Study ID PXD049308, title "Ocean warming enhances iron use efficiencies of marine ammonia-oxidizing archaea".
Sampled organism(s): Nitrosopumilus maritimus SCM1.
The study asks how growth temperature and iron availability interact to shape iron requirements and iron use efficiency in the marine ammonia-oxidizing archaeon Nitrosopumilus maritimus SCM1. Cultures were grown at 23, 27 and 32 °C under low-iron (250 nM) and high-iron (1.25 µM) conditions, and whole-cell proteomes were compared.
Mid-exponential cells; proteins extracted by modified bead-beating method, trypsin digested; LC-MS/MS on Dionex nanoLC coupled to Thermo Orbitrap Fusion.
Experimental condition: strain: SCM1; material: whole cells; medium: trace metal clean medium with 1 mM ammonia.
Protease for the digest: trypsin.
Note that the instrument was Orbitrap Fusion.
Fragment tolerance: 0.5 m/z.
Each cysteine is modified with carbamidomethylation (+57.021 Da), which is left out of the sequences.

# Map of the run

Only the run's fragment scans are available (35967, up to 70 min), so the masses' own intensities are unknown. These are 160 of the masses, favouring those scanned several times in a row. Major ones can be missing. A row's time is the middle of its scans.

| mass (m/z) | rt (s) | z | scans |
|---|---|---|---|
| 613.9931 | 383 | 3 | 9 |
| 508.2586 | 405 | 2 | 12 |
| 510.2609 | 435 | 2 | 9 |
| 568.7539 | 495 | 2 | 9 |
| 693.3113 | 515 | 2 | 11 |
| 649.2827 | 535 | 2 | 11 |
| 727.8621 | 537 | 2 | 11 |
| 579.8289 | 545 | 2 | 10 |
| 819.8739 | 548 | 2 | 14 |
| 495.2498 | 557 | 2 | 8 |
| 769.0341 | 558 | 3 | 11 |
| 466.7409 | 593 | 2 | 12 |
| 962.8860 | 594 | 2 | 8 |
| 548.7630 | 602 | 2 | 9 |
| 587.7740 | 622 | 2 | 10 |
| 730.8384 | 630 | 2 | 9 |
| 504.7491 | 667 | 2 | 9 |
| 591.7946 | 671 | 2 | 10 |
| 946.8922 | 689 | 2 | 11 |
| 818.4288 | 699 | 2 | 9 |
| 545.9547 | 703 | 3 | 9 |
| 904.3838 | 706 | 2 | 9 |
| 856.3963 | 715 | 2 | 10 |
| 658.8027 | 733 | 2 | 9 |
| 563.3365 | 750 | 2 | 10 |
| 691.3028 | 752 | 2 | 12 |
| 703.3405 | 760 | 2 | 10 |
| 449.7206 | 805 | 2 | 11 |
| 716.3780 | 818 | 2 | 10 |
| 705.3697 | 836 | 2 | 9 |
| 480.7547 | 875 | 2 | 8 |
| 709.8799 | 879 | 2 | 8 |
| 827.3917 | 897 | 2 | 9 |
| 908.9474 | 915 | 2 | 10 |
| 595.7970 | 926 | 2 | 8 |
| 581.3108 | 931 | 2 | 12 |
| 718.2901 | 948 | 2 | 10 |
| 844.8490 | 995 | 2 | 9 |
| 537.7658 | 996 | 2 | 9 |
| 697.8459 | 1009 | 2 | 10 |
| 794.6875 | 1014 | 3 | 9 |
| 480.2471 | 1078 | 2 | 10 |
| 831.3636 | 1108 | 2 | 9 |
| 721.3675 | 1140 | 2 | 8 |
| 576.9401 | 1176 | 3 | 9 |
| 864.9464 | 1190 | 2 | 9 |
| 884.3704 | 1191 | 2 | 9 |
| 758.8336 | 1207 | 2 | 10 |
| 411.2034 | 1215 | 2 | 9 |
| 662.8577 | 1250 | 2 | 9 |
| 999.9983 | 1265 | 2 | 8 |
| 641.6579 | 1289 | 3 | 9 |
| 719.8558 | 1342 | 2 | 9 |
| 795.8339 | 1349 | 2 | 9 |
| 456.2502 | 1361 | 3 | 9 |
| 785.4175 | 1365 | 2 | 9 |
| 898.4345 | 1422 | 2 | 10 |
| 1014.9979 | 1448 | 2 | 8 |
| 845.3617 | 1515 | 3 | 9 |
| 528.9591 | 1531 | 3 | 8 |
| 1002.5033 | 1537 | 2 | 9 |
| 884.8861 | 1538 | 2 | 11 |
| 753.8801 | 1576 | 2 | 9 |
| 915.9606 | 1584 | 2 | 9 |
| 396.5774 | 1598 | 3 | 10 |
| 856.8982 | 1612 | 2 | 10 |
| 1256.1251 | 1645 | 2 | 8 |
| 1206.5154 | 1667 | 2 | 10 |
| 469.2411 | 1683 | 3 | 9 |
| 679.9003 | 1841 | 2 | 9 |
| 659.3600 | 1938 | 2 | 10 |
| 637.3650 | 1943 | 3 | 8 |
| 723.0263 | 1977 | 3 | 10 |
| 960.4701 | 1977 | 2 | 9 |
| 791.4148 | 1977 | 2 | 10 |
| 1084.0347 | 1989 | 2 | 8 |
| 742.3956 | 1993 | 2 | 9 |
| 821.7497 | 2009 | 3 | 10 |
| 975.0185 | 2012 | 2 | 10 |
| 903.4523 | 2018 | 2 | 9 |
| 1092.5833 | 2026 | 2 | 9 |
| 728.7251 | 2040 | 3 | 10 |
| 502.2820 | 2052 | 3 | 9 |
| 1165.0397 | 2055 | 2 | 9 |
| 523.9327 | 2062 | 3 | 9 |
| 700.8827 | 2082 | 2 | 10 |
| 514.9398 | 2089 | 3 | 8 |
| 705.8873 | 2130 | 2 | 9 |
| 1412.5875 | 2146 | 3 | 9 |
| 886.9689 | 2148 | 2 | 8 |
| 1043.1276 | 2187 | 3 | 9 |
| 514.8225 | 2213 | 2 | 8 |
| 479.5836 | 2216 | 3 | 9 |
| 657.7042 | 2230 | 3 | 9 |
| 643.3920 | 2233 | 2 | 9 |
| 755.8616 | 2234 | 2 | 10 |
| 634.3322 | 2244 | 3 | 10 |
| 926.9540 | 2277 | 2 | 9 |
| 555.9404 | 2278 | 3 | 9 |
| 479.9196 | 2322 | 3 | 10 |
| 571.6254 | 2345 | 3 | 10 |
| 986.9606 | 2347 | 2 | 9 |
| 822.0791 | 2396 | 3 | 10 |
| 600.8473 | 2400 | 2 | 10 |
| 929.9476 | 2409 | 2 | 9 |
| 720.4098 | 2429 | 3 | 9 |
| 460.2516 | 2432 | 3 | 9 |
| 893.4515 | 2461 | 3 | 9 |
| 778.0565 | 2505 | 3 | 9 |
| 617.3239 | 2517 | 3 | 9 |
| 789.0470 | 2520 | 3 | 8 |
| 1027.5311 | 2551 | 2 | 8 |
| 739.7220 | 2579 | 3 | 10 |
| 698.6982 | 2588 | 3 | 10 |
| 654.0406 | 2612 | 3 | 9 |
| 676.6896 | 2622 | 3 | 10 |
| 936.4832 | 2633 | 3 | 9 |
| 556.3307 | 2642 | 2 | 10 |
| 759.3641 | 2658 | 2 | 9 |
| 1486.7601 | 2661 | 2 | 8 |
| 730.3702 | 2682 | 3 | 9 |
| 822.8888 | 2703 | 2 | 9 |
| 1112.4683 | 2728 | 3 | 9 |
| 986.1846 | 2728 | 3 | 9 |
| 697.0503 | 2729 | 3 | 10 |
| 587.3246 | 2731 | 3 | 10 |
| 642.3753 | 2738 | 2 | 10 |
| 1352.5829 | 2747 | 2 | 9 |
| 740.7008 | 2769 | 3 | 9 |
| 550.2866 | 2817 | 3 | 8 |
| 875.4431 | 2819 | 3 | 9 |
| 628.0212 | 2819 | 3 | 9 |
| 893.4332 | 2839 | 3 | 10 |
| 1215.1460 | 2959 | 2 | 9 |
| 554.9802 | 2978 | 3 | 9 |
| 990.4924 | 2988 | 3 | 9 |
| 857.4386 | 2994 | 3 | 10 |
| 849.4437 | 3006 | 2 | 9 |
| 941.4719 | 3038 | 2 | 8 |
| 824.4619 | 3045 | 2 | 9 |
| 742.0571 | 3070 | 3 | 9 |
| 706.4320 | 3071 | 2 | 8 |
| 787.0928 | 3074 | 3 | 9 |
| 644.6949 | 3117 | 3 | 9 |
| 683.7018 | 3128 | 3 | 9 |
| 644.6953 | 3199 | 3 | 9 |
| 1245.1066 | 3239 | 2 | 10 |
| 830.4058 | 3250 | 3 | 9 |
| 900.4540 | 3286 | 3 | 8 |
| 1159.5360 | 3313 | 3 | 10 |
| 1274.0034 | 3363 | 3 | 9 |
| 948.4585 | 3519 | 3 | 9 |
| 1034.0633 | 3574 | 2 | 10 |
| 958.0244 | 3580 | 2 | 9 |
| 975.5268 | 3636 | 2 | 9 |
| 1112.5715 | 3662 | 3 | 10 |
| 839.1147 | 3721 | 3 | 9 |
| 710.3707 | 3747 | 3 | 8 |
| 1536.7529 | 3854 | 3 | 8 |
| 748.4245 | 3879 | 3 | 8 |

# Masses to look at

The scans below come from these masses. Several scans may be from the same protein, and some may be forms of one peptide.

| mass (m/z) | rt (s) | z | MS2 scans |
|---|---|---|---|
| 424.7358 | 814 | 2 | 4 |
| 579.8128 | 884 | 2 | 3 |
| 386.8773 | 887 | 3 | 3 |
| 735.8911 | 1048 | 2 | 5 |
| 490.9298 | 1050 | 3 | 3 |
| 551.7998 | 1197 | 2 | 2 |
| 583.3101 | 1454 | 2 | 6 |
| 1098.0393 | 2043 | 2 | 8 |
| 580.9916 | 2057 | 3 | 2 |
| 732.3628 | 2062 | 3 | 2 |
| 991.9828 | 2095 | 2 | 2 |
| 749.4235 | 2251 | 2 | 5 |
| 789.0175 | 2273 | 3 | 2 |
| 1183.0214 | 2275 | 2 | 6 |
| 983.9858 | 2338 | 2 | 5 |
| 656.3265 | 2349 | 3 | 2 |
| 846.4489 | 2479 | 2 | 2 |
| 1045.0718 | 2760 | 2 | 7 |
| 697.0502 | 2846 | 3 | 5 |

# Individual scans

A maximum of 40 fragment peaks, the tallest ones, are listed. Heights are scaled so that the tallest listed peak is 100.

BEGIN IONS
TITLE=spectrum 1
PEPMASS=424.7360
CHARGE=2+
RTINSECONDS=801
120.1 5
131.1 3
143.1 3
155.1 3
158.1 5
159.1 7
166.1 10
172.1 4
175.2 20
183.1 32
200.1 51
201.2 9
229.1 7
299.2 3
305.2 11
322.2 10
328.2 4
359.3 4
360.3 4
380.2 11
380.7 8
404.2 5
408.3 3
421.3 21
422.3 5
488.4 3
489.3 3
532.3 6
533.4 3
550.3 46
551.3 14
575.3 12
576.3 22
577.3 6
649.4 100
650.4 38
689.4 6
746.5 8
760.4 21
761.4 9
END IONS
Proposed peptides: {"AQVEVFR": "very high, 99%"}
Fragment annotation:
- y(1), 175.2
- y(2), 322.2
- y(3), 421.3
- y(4), 550.3
- y(5), 649.4
- b(2), 200.1
- b(3), 299.2
- y(1)-NH3, 158.1
- y(2)-NH3, 305.2
- y(3)-NH3, 404.2
- y(4)-H2O, 532.3
- y(6)-NH3, 760.4
- y(6)-H2O++, 380.2
- b(2)-NH3, 183.1
- a(2), 172.1
- immonium F, 120.1
- y(3) 13C, 422.3
- y(4) 13C, 551.3
- y(5) 13C, 650.4
- y(6)-NH3 13C, 761.4

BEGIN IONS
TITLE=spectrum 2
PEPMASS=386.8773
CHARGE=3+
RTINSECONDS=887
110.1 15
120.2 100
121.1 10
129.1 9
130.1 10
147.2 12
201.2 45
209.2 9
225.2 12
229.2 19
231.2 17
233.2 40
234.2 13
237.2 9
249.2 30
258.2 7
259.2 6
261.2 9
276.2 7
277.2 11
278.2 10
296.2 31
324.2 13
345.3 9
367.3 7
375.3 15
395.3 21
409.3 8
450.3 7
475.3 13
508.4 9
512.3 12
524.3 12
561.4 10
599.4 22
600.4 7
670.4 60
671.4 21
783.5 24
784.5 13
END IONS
Proposed peptides: {"VEFLASHVEK": "very high, 99%"}
Fragment annotation:
- y(1), 147.2
- y(2), 276.2
- y(3), 375.3
- y(4), 512.3
- y(5), 599.4
- y(6), 670.4
- y(7), 783.5
- b(2), 229.2
- b(6)++, 324.2
- y(1)-H2O, 129.1
- y(1)-NH3, 130.1
- y(2)-H2O, 258.2
- a(2), 201.2
- immonium H, 110.1
- immonium F, 120.2
- y(5) 13C, 600.4
- y(6) 13C, 671.4

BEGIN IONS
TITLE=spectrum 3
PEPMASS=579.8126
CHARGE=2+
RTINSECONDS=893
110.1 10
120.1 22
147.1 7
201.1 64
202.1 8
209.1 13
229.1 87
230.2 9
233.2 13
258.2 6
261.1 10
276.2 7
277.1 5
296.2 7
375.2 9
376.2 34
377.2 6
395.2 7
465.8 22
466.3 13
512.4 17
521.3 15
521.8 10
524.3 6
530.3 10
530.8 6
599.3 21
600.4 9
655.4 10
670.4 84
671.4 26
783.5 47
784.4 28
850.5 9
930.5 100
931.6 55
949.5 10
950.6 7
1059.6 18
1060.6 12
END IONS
The same neutral mass as scan 2, in a different charge state and at about the same time. Shared peaks include scan 2's b(2), y(1), y(2), y(3), y(4), y(5), y(6) and y(7).
Proposed peptides: {"VEFLASHVEK": "very high, 99%"}
Fragment annotation:
- y(1), 147.1
- y(2), 276.2
- y(3), 375.2
- y(4), 512.4
- y(5), 599.3
- y(6), 670.4
- y(7), 783.5
- y(8), 930.5
- y(8)++, 465.8
- y(9), 1059.6
- y(9)++, 530.3
- b(2), 229.1
- b(3), 376.2
- b(7), 784.4
- y(2)-H2O, 258.2
- y(9)-H2O++, 521.3
- a(2), 201.1
- immonium H, 110.1
- immonium F, 120.1
- b(3) 13C, 377.2
- y(5) 13C, 600.4
- y(6) 13C, 671.4
- y(8) 13C, 931.6
- y(9) 13C, 1060.6

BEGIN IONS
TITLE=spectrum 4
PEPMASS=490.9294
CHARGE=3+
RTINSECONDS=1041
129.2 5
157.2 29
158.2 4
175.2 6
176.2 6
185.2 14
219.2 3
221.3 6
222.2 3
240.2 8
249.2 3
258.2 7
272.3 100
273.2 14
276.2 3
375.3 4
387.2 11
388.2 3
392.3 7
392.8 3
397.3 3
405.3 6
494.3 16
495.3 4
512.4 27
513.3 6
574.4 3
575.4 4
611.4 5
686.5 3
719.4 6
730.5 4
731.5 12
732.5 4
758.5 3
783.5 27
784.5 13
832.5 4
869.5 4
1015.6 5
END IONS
Proposed peptides: {"ALEQFVPGGGKDPR": "very high, 99%"}
Fragment annotation:
- y(1), 175.2
- y(2), 272.3
- y(3), 387.2
- y(4)++, 258.2
- y(7), 686.5
- y(8), 783.5
- y(8)++, 392.3
- b(2), 185.2
- y(6)-H2O, 611.4
- a(2) or y(1)-H2O, 157.2
- y(3) 13C, 388.2
- y(8) 13C, 784.5

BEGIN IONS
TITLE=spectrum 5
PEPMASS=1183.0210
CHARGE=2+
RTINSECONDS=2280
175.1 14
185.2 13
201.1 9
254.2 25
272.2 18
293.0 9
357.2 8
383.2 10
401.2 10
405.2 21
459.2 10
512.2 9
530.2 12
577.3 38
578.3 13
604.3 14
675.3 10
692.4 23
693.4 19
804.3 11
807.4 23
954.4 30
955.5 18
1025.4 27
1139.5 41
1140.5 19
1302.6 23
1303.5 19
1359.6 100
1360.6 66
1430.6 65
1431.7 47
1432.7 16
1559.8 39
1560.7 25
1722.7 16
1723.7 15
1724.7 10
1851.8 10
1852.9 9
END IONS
Proposed peptides: {"IASIEEYEAGYNAFDDGDMVR": "very high, 98%"}
Fragment annotation:
- y(1), 175.1
- y(3), 405.2
- y(5), 577.3
- y(6), 692.4
- y(7), 807.4
- y(8), 954.4
- y(9), 1025.4
- y(10), 1139.5
- y(11), 1302.6
- y(12), 1359.6
- y(13), 1430.6
- y(14), 1559.8
- y(15), 1722.7
- y(16), 1851.8
- b(2), 185.2
- b(3), 272.2
- y(6)-NH3, 675.3
- b(3)-H2O, 254.2
- a(4), 357.2
- y(5) 13C, 578.3
- y(8) 13C, 955.5
- y(10) 13C, 1140.5
- y(11) 13C, 1303.5
- y(12) 13C, 1360.6
- y(13) 13C, 1431.7
- y(14) 13C, 1560.7
- y(15) 13C, 1723.7
- y(16) 13C, 1852.9

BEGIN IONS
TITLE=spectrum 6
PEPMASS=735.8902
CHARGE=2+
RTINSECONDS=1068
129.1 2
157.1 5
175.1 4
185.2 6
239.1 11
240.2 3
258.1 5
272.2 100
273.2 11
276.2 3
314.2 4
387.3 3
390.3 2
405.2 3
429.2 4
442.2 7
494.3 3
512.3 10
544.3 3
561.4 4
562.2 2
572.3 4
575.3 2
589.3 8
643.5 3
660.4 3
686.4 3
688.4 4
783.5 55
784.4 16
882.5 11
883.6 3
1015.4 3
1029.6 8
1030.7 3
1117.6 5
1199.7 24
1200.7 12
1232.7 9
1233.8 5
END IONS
The same neutral mass as scan 4, at another charge and at about the same time. The peaks in common include scan 4's b(2), y(1), y(2), y(3), y(7) and y(8).
Proposed peptides: {"ALEQFVPGGGKDPR": "very high, 99%"}
Fragment annotation:
- y(1), 175.1
- y(2), 272.2
- y(3), 387.3
- y(7), 686.4
- y(8), 783.5
- y(9), 882.5
- y(10), 1029.6
- b(2), 185.2
- b(3), 314.2
- b(4), 442.2
- b(5), 589.3
- b(6), 688.4
- b(12), 1199.7
- a(5), 561.4
- a(6), 660.4
- y(8) 13C, 784.4
- y(9) 13C, 883.6
- y(10) 13C, 1030.7
- b(12) 13C, 1200.7

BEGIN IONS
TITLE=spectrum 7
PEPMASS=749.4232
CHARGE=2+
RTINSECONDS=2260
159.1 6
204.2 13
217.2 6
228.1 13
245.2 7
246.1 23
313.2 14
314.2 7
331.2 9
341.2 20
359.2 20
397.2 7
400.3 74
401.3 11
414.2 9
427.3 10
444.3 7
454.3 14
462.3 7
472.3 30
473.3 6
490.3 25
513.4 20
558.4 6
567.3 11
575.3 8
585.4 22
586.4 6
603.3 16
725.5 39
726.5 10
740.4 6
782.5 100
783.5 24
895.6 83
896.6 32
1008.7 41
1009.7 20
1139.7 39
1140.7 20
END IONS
Proposed peptides: {"TGSIMIIGPDLPVGK": "very high, 99%"}
Fragment annotation:
- y(2), 204.2
- y(4), 400.3
- y(5), 513.4
- y(7), 725.5
- y(8), 782.5
- y(9), 895.6
- y(10), 1008.7
- y(11), 1139.7
- b(2), 159.1
- b(3), 246.1
- b(4), 359.2
- b(5), 490.3
- b(6), 603.3
- b(3)-H2O, 228.1
- b(4)-H2O, 341.2
- b(5)-H2O, 472.3
- b(6)-H2O, 585.4
- a(4), 331.2
- a(5), 462.3
- a(6), 575.3
- precursor-H2O++, 740.4
- y(4) 13C, 401.3
- y(7) 13C, 726.5
- y(8) 13C, 783.5
- y(9) 13C, 896.6
- y(10) 13C, 1009.7
- y(11) 13C, 1140.7

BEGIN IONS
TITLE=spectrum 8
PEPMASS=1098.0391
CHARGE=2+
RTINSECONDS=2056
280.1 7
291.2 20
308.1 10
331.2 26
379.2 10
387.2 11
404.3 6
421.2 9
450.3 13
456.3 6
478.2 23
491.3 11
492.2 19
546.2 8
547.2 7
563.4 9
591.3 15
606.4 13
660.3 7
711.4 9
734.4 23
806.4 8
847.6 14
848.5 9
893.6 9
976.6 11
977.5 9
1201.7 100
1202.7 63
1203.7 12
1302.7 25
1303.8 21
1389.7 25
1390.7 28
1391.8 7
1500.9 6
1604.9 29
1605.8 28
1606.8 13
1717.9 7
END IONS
Proposed peptides: {"VACFISQSTPQEIQDSISGK": "very high, 99%"}
Fragment annotation:
- y(3), 291.2
- y(4), 404.3
- y(5), 491.3
- y(6), 606.4
- y(7), 734.4
- y(8), 847.6
- y(9), 976.6
- y(11), 1201.7
- y(12), 1302.7
- y(13), 1389.7
- y(15), 1604.9
- y(16), 1717.9
- b(3), 331.2
- b(4), 478.2
- b(5), 591.3
- b(7), 806.4
- b(8), 893.6
- y(4)-NH3, 387.2
- y(14)-NH3, 1500.9
- b(6)-H2O, 660.3
- a(4), 450.3
- a(5), 563.4
- y(8) 13C, 848.5
- y(11) 13C, 1202.7
- y(12) 13C, 1303.8
- y(15) 13C, 1605.8

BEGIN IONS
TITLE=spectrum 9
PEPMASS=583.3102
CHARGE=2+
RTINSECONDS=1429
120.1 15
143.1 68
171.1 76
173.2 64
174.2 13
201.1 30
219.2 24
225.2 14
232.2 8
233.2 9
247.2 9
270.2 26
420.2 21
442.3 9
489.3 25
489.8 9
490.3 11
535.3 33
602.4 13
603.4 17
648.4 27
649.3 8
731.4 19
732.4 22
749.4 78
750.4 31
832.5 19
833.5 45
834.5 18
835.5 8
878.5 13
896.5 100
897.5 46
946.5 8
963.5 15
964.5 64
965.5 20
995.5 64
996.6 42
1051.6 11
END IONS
Proposed peptides: {"AVVFTIDGTDK": "very high, 99%"}
Fragment annotation:
- y(4), 420.2
- y(5), 535.3
- y(6), 648.4
- y(7), 749.4
- y(8), 896.5
- y(9), 995.5
- b(2), 171.1
- b(3), 270.2
- y(7)-H2O, 731.4
- y(7)-NH3, 732.4
- y(8)-H2O, 878.5
- y(9)-H2O++, 489.3
- a(2), 143.1
- a(6), 603.4
- immonium F, 120.1
- y(6) 13C, 649.3
- y(7) 13C, 750.4
- y(8) 13C, 897.5
- y(9) 13C, 996.6

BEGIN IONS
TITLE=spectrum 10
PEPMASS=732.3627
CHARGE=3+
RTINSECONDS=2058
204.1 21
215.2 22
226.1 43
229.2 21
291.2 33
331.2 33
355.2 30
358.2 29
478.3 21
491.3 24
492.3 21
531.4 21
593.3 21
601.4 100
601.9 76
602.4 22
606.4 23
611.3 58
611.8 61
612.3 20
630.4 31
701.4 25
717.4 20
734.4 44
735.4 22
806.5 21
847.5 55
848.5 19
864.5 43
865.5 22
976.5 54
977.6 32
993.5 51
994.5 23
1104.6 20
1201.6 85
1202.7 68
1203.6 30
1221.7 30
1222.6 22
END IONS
Same neutral mass as scan 8, in a different charge state and at about the same time. The peaks in common include that scan's b(7), y(3), y(5), y(6), y(7), y(8), y(9) and y(11).
Proposed peptides: {"VACFISQSTPQEIQDSISGK": "very high, 99%"}
Fragment annotation:
- y(2), 204.1
- y(3), 291.2
- y(5), 491.3
- y(6), 606.4
- y(7), 734.4
- y(8), 847.5
- y(9), 976.5
- y(10), 1104.6
- y(11), 1201.6
- y(11)++, 601.4
- b(3), 331.2
- b(4), 478.3
- b(7), 806.5
- y(7)-NH3, 717.4
- y(7) 13C, 735.4
- y(8) 13C, 848.5
- y(9) 13C, 977.6
- y(11) 13C, 1202.7

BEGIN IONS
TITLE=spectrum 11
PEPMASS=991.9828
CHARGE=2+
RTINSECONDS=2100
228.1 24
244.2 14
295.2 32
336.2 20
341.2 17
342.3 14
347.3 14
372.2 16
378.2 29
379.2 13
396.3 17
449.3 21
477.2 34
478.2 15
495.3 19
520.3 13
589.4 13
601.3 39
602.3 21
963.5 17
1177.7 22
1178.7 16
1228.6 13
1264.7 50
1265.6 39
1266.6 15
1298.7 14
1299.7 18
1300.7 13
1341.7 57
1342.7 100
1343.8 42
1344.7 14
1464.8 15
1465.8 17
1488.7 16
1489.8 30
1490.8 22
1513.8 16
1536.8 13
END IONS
Proposed peptides: {"M[Oxidation]FTVFPGSVTGIEPDNQK": "high, 90%"}
Fragment annotation:
- y(5), 601.3
- y(13), 1341.7
- y(14), 1488.7
- b(2), 295.2
- b(3), 396.3
- b(4), 495.3
- y(3)-NH3, 372.2
- b(3)-H2O, 378.2
- b(4)-H2O, 477.2

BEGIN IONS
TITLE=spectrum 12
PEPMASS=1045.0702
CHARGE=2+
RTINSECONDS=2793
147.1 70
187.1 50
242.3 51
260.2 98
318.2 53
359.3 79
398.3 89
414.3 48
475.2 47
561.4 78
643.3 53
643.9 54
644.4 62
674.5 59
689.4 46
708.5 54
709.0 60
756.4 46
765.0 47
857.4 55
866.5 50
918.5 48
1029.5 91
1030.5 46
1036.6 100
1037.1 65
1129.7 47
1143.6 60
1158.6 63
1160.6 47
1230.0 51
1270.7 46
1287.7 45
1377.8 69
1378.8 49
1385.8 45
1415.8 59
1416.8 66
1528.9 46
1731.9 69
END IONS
Proposed peptides: {"GALRPFTTTVNQELSDVLK": "very high, 99%"}
Fragment annotation:
- y(1), 147.1
- y(2), 260.2
- y(3), 359.3
- y(5), 561.4
- y(6), 674.5
- b(4), 398.3
- b(11), 1158.6
- b(12)++, 643.9
- b(13), 1415.8
- b(13)++, 708.5
- b(14), 1528.9
- b(14)++, 765.0
- b(3) or y(2)-H2O, 242.3
- b(13) 13C, 1416.8

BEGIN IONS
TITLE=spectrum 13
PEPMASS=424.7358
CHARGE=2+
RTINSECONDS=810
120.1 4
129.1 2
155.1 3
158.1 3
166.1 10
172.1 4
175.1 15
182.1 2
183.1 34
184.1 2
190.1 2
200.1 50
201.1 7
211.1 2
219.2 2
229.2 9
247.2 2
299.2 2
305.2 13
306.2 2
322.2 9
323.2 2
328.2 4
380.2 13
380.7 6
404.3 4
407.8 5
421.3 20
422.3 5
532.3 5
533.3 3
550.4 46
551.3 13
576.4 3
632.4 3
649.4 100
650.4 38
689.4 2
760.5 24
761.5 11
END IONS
The same precursor as scan 1 and at about the same time. Recurring here: that scan's b(2), b(3), y(1), y(2), y(3), y(4) and y(5).
Proposed peptides: {"AQVEVFR": "very high, 99%"}
Fragment annotation:
- y(1), 175.1
- y(2), 322.2
- y(3), 421.3
- y(4), 550.4
- y(5), 649.4
- b(2), 200.1
- b(3), 299.2
- y(1)-NH3, 158.1
- y(2)-NH3, 305.2
- y(3)-NH3, 404.3
- y(4)-H2O, 532.3
- y(5)-NH3, 632.4
- y(6)-NH3, 760.5
- y(6)-H2O++, 380.2
- b(2)-H2O, 182.1
- b(2)-NH3, 183.1
- a(2), 172.1
- immonium F, 120.1
- y(3) 13C, 422.3
- y(4) 13C, 551.3
- y(5) 13C, 650.4
- y(6)-NH3 13C, 761.5

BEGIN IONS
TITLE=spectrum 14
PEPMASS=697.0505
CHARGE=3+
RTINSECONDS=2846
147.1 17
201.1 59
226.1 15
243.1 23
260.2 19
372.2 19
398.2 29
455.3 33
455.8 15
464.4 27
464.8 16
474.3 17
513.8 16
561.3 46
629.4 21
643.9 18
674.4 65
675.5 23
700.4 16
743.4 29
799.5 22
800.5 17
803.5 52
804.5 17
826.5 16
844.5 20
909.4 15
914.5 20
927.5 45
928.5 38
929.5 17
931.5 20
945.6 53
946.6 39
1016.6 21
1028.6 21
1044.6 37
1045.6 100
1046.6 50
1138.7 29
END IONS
Same neutral mass as scan 12, in a different charge state. The peaks in common include that scan's b(4), b(12)++, y(1), y(2), y(5) and y(6).
Proposed peptides: {"GALRPFTTTVNQELSDVLK": "very high, 99%"}
Fragment annotation:
- y(1), 147.1
- y(2), 260.2
- y(4), 474.3
- y(5), 561.3
- y(6), 674.4
- y(7), 803.5
- y(8), 931.5
- y(9), 1045.6
- y(18)++, 1016.6
- b(4), 398.2
- b(7), 743.4
- b(7)++, 372.2
- b(8), 844.5
- b(9), 945.6
- b(10), 1044.6
- b(12)++, 643.9
- y(2)-NH3, 243.1
- y(8)-NH3, 914.5
- b(8)-H2O, 826.5
- b(9)-H2O, 927.5
- b(9)-H2O++, 464.4
- b(10)-H2O++, 513.8
- b(15)-H2O++, 799.5
- y(6) 13C, 675.5
- y(7) 13C, 804.5
- b(9) 13C, 946.6
- y(9) 13C, 1046.6

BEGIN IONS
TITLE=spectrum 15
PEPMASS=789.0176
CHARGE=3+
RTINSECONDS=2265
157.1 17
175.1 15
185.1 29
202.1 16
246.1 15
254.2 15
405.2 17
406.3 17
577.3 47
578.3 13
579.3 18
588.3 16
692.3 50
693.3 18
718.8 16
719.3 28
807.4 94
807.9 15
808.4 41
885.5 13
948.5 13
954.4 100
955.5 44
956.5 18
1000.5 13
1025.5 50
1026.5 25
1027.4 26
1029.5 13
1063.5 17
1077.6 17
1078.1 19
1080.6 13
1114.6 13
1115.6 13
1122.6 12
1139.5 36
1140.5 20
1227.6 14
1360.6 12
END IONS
Same neutral mass as scan 5, at another charge and at about the same time. The peaks in common include that scan's y(1), y(3), y(5), y(6), y(7), y(8), y(9) and y(10).
Proposed peptides: {"IASIEEYEAGYNAFDDGDMVR": "very high, 99%"}
Fragment annotation:
- y(1), 175.1
- y(3), 405.2
- y(5), 577.3
- y(6), 692.3
- y(7), 807.4
- y(8), 954.4
- y(9), 1025.5
- y(10), 1139.5
- b(2), 185.1
- b(10), 1063.5
- b(3)-H2O, 254.2
- a(2) or y(1)-H2O, 157.1
- y(5) 13C, 578.3
- y(6) 13C, 693.3
- y(8) 13C, 955.5
- y(9) 13C, 1026.5
- y(10) 13C, 1140.5

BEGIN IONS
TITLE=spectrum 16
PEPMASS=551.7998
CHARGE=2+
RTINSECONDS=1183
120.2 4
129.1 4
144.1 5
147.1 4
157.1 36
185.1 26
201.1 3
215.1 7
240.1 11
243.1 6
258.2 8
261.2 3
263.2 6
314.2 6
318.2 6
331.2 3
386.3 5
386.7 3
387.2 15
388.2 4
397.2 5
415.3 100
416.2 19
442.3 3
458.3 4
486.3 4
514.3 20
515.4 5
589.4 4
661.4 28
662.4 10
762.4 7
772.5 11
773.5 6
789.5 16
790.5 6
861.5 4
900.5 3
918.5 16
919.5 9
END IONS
Relative to scan 6, this peptide measures about 368.18 Da lighter. Shared peaks include that scan's b(2), b(3), b(4) and b(5). Moved by the same mass: that scan's y(7) to 318.2 (y(4) here), y(8) to 415.3 (y(5) here), y(9) to 514.3 (y(6) here), y(10) to 661.4 (y(7) here).
Proposed peptides: {"ALEQFVPGGGK": "very high, 99%"}
Fragment annotation:
- y(1), 147.1
- y(3), 261.2
- y(4), 318.2
- y(5), 415.3
- y(6), 514.3
- y(7), 661.4
- y(7)++, 331.2
- y(8), 789.5
- y(9), 918.5
- b(2), 185.1
- b(3), 314.2
- b(4), 442.3
- b(5), 589.4
- y(1)-H2O, 129.1
- y(3)-H2O, 243.1
- y(5)-H2O, 397.2
- y(8)-NH3, 772.5
- y(9)-H2O, 900.5
- a(2), 157.1
- immonium F, 120.2
- y(5) 13C, 416.2
- y(6) 13C, 515.4
- y(7) 13C, 662.4
- y(8)-NH3 13C, 773.5
- y(8) 13C, 790.5
- y(9) 13C, 919.5

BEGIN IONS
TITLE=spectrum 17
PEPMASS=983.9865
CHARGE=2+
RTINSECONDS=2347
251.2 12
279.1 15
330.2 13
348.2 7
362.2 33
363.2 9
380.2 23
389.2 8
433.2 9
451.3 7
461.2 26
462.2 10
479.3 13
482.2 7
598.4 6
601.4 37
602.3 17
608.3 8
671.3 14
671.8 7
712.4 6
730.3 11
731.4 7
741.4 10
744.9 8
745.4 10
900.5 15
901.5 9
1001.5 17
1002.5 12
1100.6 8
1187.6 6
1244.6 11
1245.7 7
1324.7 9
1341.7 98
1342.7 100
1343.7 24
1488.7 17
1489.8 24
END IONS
Relative to scan 11, the neutral mass is about 15.99 Da lighter. Shared peaks include that scan's y(5), y(13) and y(14). Shifted by that mass: that scan's b(2) to 279.1, b(3) to 380.2, b(4) to 479.3.
Proposed peptides: {"MFTVFPGSVTGIEPDNQK": "very high, 99%"}
Fragment annotation:
- y(3), 389.2
- y(5), 601.4
- y(6), 730.3
- y(8), 900.5
- y(9), 1001.5
- y(10), 1100.6
- y(11), 1187.6
- y(12), 1244.6
- y(13), 1341.7
- y(13)++, 671.3
- y(14), 1488.7
- y(14)++, 744.9
- b(2), 279.1
- b(3), 380.2
- b(4), 479.3
- y(6)-H2O, 712.4
- y(13)-NH3, 1324.7
- b(3)-H2O, 362.2
- b(4)-H2O, 461.2
- b(5)-H2O, 608.3
- a(2), 251.2
- a(4), 451.3
- a(5), 598.4
- b(3)-H2O 13C, 363.2
- b(4)-H2O 13C, 462.2
- y(5) 13C, 602.3
- y(6) 13C, 731.4
- y(8) 13C, 901.5
- y(9) 13C, 1002.5
- y(12) 13C, 1245.7
- y(13) 13C, 1342.7

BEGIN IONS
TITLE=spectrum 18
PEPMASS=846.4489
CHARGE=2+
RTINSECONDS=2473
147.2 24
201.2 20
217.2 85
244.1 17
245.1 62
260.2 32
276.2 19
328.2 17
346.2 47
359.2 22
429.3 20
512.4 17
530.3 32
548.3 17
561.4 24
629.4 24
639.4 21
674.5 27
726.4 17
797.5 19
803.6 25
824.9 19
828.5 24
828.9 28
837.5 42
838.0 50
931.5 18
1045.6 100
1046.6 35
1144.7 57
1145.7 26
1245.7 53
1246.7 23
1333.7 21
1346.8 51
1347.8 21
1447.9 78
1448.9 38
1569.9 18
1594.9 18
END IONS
Compared with scan 12, this peptide measures about 397.24 Da lighter. Shared peaks include scan 12's y(1), y(2), y(3), y(5) and y(6).
Proposed peptides: {"PFTTTVNQELSDVLK": "very high, 99%"}
Fragment annotation:
- y(1), 147.2
- y(2), 260.2
- y(3), 359.2
- y(5), 561.4
- y(6), 674.5
- y(7), 803.6
- y(8), 931.5
- y(9), 1045.6
- y(10), 1144.7
- y(11), 1245.7
- y(12), 1346.8
- y(13), 1447.9
- y(14), 1594.9
- b(2), 245.1
- b(3), 346.2
- b(5), 548.3
- b(12), 1333.7
- b(3)-H2O, 328.2
- b(4)-H2O, 429.3
- b(5)-H2O, 530.3
- b(6)-H2O, 629.4
- a(2), 217.2
- precursor-H2O++, 837.5
- y(9) 13C, 1046.6
- y(10) 13C, 1145.7
- y(11) 13C, 1246.7
- y(12) 13C, 1347.8
- y(13) 13C, 1448.9

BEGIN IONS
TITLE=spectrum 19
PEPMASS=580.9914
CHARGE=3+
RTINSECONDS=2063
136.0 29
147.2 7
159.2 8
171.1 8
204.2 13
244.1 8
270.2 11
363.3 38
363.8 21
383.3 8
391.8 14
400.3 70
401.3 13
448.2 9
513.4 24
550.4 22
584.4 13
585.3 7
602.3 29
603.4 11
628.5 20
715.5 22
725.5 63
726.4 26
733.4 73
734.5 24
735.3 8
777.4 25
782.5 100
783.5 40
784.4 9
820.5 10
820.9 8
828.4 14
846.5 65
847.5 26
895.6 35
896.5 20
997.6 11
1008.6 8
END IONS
Relative to scan 7, the neutral mass is about 243.12 Da heavier. Recurring here: that scan's y(2), y(4), y(5), y(7), y(8), y(9) and y(10). Moved by the same mass: scan 7's b(4) to 602.3 (b(6) here), b(5) to 733.4 (b(7) here), b(6) to 846.5 (b(8) here).
Proposed peptides: {"DKTGSIMIIGPDLPVGK": "very high, 99%"}
Fragment annotation:
- y(1), 147.2
- y(2), 204.2
- y(4), 400.3
- y(5), 513.4
- y(6), 628.5
- y(7), 725.5
- y(7)++, 363.3
- y(8), 782.5
- y(8)++, 391.8
- y(9), 895.6
- y(9)++, 448.2
- y(10), 1008.6
- b(2), 244.1
- b(6), 602.3
- b(7), 733.4
- b(8), 846.5
- b(6)-H2O, 584.4
- b(7)-H2O, 715.5
- b(8)-H2O, 828.4
- y(4) 13C, 401.3
- b(6) 13C, 603.4
- y(7) 13C, 726.4
- b(7) 13C, 734.5
- y(8) 13C, 783.5
- b(8) 13C, 847.5
- y(9) 13C, 896.5

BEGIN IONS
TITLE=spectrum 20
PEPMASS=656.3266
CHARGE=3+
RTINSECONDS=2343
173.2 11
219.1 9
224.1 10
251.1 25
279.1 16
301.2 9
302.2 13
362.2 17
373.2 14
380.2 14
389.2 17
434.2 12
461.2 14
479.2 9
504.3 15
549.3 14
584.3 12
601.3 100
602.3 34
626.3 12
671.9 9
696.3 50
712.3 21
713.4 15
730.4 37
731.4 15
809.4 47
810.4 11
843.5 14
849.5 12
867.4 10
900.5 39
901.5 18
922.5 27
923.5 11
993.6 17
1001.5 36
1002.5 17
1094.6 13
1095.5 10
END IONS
Same neutral mass as scan 17, at another charge and at about the same time. Shared peaks include that scan's b(2), b(3), b(4), y(3), y(5), y(6), y(8) and y(9).
Proposed peptides: {"MFTVFPGSVTGIEPDNQK": "very high, 99%"}
Fragment annotation:
- y(3), 389.2
- y(4), 504.3
- y(5), 601.3
- y(5)++, 301.2
- y(6), 730.4
- y(7), 843.5
- y(8), 900.5
- y(9), 1001.5
- b(2), 279.1
- b(3), 380.2
- b(4), 479.2
- b(5), 626.3
- b(8), 867.4
- b(8)++, 434.2
- y(5)-NH3, 584.3
- y(6)-H2O, 712.3
- b(3)-H2O, 362.2
- b(4)-H2O, 461.2
- b(8)-H2O, 849.5
- a(2), 251.1
- y(5) 13C, 602.3
- y(6) 13C, 731.4
- y(8) 13C, 901.5
- y(9) 13C, 1002.5

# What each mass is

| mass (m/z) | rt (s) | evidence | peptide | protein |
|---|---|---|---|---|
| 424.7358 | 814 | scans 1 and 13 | AQVEVFR | Short-chain dehydrogenase/reductase SDR (A9A3K7) |
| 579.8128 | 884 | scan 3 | VEFLASHVEK | Short-chain dehydrogenase/reductase SDR (A9A3K7) |
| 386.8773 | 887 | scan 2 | VEFLASHVEK | Short-chain dehydrogenase/reductase SDR (A9A3K7) |
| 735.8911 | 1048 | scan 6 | ALEQFVPGGGKDPR | Short-chain dehydrogenase/reductase SDR (A9A3K7) |
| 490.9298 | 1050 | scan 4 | ALEQFVPGGGKDPR | Short-chain dehydrogenase/reductase SDR (A9A3K7) |
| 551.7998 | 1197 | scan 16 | ALEQFVPGGGK | Short-chain dehydrogenase/reductase SDR (A9A3K7) |
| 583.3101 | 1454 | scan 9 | AVVFTIDGTDK | Short-chain dehydrogenase/reductase SDR (A9A3K7) |
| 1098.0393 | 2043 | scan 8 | VACFISQSTPQEIQDSISGK | Short-chain dehydrogenase/reductase SDR (A9A3K7) |
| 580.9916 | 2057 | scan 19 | DKTGSIMIIGPDLPVGK | Short-chain dehydrogenase/reductase SDR (A9A3K7) |
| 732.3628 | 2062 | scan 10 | VACFISQSTPQEIQDSISGK | Short-chain dehydrogenase/reductase SDR (A9A3K7) |
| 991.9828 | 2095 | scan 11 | M[Oxidation]FTVFPGSVTGIEPDNQK | Short-chain dehydrogenase/reductase SDR (A9A3K7) |
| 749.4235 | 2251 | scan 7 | TGSIMIIGPDLPVGK | Short-chain dehydrogenase/reductase SDR (A9A3K7) |
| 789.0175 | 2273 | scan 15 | IASIEEYEAGYNAFDDGDMVR | csl4 |
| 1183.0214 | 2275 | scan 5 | IASIEEYEAGYNAFDDGDMVR | csl4 |
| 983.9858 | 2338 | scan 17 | MFTVFPGSVTGIEPDNQK | Short-chain dehydrogenase/reductase SDR (A9A3K7) |
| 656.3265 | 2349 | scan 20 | MFTVFPGSVTGIEPDNQK | Short-chain dehydrogenase/reductase SDR (A9A3K7) |
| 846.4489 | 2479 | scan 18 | PFTTTVNQELSDVLK | Short-chain dehydrogenase/reductase SDR (A9A3K7) |
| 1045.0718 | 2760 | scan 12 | GALRPFTTTVNQELSDVLK | Short-chain dehydrogenase/reductase SDR (A9A3K7) |
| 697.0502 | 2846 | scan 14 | GALRPFTTTVNQELSDVLK | Short-chain dehydrogenase/reductase SDR (A9A3K7) |

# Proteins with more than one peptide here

- Scans 1, 2, 3, 4, 6, 7, 8, 9, 10, 11, 12, 13, 14, 16, 17, 18, 19 and 20: 11 peptides of Short-chain dehydrogenase/reductase SDR (Nmar_1043, A9A3K7). These scans cover residues 354-364, 370-379, 384-403, 473-486, 490-506, 514-539 and 544-561 of its 588 residues.